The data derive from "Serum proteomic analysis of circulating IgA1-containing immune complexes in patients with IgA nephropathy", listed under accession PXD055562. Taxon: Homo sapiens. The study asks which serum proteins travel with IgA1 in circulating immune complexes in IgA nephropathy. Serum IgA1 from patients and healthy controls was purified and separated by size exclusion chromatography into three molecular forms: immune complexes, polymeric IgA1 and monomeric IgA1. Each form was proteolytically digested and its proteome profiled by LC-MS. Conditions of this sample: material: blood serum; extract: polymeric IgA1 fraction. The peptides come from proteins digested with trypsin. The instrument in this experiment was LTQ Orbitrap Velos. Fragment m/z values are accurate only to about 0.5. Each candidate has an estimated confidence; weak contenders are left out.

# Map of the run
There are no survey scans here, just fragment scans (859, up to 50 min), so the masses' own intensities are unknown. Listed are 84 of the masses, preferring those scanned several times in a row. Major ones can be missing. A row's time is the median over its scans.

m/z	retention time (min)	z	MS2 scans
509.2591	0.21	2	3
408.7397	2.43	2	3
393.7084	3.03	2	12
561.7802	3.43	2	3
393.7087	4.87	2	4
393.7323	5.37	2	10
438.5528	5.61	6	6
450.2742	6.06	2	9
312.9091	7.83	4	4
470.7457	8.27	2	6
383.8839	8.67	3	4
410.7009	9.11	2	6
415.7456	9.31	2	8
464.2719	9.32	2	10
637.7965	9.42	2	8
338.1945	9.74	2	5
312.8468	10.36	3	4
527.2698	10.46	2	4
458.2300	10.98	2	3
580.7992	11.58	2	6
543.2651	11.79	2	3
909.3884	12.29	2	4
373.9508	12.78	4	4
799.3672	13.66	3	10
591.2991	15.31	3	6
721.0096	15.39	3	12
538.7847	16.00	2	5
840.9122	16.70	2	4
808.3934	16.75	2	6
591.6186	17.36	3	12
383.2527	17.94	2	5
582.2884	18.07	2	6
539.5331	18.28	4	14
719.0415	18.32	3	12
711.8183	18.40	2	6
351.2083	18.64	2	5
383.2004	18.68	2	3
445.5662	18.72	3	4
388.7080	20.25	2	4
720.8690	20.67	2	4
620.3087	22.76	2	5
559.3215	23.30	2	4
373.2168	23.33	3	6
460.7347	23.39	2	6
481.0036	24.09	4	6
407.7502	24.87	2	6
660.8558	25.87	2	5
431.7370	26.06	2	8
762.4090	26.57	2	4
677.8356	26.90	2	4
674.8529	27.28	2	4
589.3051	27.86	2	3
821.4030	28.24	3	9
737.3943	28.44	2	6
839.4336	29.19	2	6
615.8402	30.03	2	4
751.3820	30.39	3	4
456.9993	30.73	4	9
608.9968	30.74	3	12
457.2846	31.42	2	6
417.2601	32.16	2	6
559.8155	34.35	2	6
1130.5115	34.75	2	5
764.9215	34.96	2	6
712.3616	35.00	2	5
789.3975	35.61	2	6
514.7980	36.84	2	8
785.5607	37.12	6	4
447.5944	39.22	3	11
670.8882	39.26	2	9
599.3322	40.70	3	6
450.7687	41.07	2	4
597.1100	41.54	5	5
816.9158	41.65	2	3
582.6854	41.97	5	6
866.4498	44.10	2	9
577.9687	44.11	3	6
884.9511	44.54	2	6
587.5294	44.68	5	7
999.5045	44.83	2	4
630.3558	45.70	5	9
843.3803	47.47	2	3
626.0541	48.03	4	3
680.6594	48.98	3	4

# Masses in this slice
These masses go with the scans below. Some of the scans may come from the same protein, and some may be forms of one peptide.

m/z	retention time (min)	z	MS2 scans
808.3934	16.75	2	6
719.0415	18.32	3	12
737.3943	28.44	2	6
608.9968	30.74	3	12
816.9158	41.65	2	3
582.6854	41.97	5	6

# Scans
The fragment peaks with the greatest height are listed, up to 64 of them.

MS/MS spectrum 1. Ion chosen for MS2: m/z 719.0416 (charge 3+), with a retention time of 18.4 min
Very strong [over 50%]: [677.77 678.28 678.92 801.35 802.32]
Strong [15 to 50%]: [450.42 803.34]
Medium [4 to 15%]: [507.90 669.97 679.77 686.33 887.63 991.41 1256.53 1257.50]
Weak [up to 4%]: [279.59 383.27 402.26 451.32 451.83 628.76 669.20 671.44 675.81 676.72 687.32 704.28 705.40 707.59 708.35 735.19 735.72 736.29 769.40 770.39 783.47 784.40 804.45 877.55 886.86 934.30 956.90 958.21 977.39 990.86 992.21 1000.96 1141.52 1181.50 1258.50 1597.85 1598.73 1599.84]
Fragment annotation:
y7^2 450.42
y8^2 +D 507.90
y11^2 +PNE 678.28
y13 +ED 1598.73
y15^2 +SS 886.86
b3 +IIR 383.27
b6 +SSE 686.33
b7 +D 801.35
b10 +PNE 1141.52
b11 +D 1256.53
b11^2 628.76
b17^2 991.41
y6-NH3 769.40
b7 isotope 802.32
y13 isotope 1599.84
Call: IIRSSEDPNEDIVERNIR [0.99]

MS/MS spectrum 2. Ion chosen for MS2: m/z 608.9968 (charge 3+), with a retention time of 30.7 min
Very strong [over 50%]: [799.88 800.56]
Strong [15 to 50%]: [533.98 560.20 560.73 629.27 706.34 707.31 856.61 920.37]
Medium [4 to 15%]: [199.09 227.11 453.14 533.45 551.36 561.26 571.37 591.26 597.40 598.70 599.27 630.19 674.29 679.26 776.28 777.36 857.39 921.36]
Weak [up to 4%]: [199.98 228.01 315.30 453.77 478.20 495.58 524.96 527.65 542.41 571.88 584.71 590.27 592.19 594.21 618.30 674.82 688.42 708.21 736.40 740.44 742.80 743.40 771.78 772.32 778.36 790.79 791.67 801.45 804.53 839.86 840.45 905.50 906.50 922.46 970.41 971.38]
Fragment annotation:
y5 629.27
y6 +F 776.28
y8 +GS 920.37
y9^2 +K 524.96
y10^2 +A 560.20
y12^2 +LD 674.29
y13^2 +H 742.80
y15^2 +GG 799.88
y15^3 533.98
y16^2 +L 856.61
y16^3 571.37
b2 +IL 227.11
b5 +GGH 478.20
b6 +L 591.26
b7 +D 706.34
b8 +A 777.36
b9 +K 905.50
b9^2 453.14
b12^2 +GSF 598.70
b15^2 +PWQ 804.53
b16^2 +A 839.86
a2 199.09
b6 isotope 592.19
y5 isotope 630.19
b7 isotope 707.31
b8 isotope 778.36
b9 isotope 906.50
y8 isotope 921.36
Call: ILGGHLDAKGSFPWQAK [0.99]

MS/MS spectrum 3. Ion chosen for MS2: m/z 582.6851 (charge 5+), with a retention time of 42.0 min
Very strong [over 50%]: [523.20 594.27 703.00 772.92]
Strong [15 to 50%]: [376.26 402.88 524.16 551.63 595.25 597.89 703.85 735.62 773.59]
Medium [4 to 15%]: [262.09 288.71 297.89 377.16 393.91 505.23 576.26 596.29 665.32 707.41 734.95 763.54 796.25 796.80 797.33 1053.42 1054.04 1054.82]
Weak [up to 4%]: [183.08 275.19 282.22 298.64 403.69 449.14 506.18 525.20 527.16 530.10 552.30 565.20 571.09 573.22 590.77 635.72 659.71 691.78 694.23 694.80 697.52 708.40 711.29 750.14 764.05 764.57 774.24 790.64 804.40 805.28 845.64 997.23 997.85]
Fragment annotation: none
Call: no reliable match

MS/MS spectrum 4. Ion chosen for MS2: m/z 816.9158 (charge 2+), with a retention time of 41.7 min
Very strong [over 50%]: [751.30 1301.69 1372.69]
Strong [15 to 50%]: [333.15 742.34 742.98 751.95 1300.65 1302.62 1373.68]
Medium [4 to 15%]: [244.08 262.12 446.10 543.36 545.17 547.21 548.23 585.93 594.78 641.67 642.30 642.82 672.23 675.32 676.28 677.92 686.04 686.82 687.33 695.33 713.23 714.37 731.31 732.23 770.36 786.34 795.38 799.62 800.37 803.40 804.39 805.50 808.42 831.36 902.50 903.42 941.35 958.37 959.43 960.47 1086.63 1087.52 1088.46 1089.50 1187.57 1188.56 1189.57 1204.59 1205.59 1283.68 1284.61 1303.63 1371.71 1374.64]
Fragment annotation:
y2 +EN 262.12
y3 +A 333.15
y4 +I 446.10
y5 +T 547.21
y6 +K 675.32
y7 +Q 803.40
y8 +V 902.50
b5 545.17
b6 +W 731.31
b8 +VQ 958.37
b9 +K 1086.63
b10 +T 1187.57
b11 +I 1300.65
b12 +A 1371.71
b13^2 +E 751.30
y2-H2O 244.08
y7-NH3 786.34
b6-H2O 713.23
b6-NH3 714.37
b8-NH3 941.35
b11-NH3 1283.68
b11-NH3 isotope 1284.61
Call: TSIQDWVQKTIAEN [0.99]

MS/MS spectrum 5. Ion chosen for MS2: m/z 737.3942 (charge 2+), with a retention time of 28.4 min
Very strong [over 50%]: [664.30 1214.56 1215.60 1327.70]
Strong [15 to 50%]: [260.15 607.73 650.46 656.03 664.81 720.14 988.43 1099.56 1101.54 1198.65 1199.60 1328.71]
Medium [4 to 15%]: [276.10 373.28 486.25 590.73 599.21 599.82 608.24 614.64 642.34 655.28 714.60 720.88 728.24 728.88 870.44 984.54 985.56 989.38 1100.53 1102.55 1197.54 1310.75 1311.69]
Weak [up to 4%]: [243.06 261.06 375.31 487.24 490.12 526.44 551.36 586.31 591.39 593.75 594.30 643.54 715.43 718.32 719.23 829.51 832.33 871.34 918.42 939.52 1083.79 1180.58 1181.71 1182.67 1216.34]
Fragment annotation:
y2 +LQ 260.15
y3 +L 373.28
y4 +L 486.25
y5 +R 642.34
y7 +NN 870.44
y8 +N 984.54
y9 +D 1099.56
y10 +V 1198.65
y10^2 599.82
b2 +FQ 276.10
b3 +V 375.31
b4 +D 490.12
b6 +NN 718.32
b7 +N 832.33
b8 +R 988.43
b9 +L 1101.54
b10 +L 1214.56
b10^2 607.73
b11 +L 1327.70
b11^2 664.81
y2-NH3 243.06
y10-H2O 1180.58
b5-H2O 586.31
b10-NH3 1197.54
b11-NH3 1310.75
precursor-H2O^2 728.24
y4 isotope 487.24
y7 isotope 871.34
y8 isotope 985.56
b8 isotope 989.38
y9 isotope 1100.53
b9 isotope 1102.55
y10 isotope 1199.60
b10 isotope 1215.60
b11-NH3 isotope 1311.69
b11 isotope 1328.71
Call: FQVDNNNRLLLQ [0.99]

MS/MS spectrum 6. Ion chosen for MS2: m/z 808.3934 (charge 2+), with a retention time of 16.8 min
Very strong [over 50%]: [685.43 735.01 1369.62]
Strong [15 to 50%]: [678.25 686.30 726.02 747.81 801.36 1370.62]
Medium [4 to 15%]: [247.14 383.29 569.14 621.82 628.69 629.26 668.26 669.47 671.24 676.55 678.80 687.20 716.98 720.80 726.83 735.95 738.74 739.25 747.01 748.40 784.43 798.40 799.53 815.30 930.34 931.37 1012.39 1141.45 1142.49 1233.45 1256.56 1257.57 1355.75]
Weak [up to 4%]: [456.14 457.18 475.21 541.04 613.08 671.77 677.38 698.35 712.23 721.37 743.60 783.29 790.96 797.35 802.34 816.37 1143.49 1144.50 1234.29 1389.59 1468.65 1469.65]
Against scan 1, the neutral mass is about 539.33 Da lighter. Shared peaks include that scan's b3, b6, b7, b10, b11 and b11^2.
Fragment annotation:
y2 +VE 247.14
y4 +DI 475.21
y7 +PNE 815.30
y8 +D 930.34
y11 +SSE 1233.45
y12 +R 1389.59
b3 +IIR 383.29
b6 +SSE 686.30
b7 +D 801.36
b9 +PN 1012.39
b10 +E 1141.45
b11 +D 1256.56
b11^2 628.69
b12 +I 1369.62
b12^2 685.43
b13 +V 1468.65
b13^2 735.01
y4-H2O 457.18
y7-H2O 797.35
y7-NH3 798.40
b6-H2O 668.26
b7-H2O 783.29
b7-NH3 784.43
b13-H2O^2 726.02
b6 isotope 687.20
b7 isotope 802.34
y7 isotope 816.37
y8 isotope 931.37
b10 isotope 1142.49
y11 isotope 1234.29
b11 isotope 1257.57
b12 isotope 1370.62
Call: IIRSSEDPNEDIVE [0.99]

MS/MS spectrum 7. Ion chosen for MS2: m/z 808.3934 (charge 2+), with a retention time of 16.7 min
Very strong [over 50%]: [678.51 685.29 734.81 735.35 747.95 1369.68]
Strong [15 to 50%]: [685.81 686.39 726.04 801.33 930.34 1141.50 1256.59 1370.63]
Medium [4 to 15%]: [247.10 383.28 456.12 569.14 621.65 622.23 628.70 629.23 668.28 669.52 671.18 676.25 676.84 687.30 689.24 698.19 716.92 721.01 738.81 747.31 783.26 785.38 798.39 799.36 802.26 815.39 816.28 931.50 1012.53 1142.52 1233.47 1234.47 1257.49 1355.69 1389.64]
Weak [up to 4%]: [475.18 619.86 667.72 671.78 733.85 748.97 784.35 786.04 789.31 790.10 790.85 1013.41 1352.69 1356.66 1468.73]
Same precursor as scan 6 and at about the same time. Shared peaks include that scan's b13, b13^2, y2, y4, y7, y8, y11 and y12.
Fragment annotation:
y2 +VE 247.10
y4 +DI 475.18
y7 +PNE 815.39
y8 +D 930.34
y11 +SSE 1233.47
y12 +R 1389.64
b3 +IIR 383.28
b6 +SSE 686.39
b7 +D 801.33
b9 +PN 1012.53
b10 +E 1141.50
b11 +D 1256.59
b11^2 628.70
b12 +I 1369.68
b12^2 685.29
b13 +V 1468.73
b13^2 734.81
y7-NH3 798.39
b6-H2O 668.28
b12-NH3 1352.69
b6 isotope 687.30
b7 isotope 802.26
y7 isotope 816.28
y8 isotope 931.50
b9 isotope 1013.41
b10 isotope 1142.52
y11 isotope 1234.47
b11 isotope 1257.49
b12 isotope 1370.63
Call: IIRSSEDPNEDIVE [0.99]

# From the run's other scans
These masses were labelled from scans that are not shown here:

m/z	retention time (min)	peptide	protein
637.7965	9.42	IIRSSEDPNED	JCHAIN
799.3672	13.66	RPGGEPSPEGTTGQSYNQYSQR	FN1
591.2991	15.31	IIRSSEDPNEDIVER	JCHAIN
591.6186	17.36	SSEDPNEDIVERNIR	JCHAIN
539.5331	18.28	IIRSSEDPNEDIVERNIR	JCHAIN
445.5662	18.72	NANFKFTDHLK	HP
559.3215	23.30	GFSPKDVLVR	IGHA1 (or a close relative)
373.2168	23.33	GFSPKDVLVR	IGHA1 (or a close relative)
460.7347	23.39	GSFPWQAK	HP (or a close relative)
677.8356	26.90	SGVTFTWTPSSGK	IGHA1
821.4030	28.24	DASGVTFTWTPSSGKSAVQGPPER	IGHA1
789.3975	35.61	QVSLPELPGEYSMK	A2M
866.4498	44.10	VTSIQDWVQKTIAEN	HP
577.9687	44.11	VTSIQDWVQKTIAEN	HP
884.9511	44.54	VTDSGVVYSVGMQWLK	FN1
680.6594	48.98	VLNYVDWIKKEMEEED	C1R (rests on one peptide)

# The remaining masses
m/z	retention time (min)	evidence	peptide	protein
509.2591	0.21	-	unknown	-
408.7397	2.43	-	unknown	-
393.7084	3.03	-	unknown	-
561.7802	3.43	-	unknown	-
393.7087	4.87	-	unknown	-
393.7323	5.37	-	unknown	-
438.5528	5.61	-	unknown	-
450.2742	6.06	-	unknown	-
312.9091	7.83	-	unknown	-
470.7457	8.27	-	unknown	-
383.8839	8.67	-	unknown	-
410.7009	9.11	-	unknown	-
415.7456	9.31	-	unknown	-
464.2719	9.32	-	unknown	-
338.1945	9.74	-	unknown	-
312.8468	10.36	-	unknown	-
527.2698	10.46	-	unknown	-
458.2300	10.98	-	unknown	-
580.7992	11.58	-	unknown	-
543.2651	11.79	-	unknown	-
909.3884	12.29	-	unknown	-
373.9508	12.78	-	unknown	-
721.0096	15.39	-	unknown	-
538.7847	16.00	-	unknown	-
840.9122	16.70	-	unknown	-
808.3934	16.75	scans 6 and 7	IIRSSEDPNEDIVE	JCHAIN
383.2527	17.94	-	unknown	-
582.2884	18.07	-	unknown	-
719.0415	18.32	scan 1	IIRSSEDPNEDIVERNIR	JCHAIN
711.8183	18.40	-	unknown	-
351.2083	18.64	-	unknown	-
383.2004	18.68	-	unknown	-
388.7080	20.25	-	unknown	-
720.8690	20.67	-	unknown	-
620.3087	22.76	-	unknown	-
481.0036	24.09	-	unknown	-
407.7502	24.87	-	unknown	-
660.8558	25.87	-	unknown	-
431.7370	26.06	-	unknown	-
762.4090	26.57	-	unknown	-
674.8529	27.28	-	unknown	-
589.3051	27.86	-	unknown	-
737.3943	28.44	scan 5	FQVDNNNRLLLQ	A2M
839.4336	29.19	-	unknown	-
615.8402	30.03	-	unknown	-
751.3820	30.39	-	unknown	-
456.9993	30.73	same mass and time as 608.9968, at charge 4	ILGGHLDAKGSFPWQAK	HP (or a close relative)
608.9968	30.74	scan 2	ILGGHLDAKGSFPWQAK	HP (or a close relative)
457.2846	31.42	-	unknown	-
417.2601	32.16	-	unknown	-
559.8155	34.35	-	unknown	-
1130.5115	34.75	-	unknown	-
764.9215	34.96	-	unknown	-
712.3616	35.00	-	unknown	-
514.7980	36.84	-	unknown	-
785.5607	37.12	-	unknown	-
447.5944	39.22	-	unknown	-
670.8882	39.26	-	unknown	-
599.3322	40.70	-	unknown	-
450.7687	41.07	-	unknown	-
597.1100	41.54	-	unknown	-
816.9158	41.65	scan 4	TSIQDWVQKTIAEN	HP
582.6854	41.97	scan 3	unknown	-
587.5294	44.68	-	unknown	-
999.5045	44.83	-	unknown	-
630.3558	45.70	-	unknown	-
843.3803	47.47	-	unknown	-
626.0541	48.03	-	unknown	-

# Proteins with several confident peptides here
- Scans 1, 6 and 7: 2 peptides of Immunoglobulin J chain (JCHAIN, P01591). These scans cover residues 44-61 of its 159 residues.
- Scans 2 and 4: 2 peptides of Haptoglobin (HP, P00738). These scans cover residues 162-178 and 393-406 of its 406 residues. 1 of the peptides could also come from a close relative.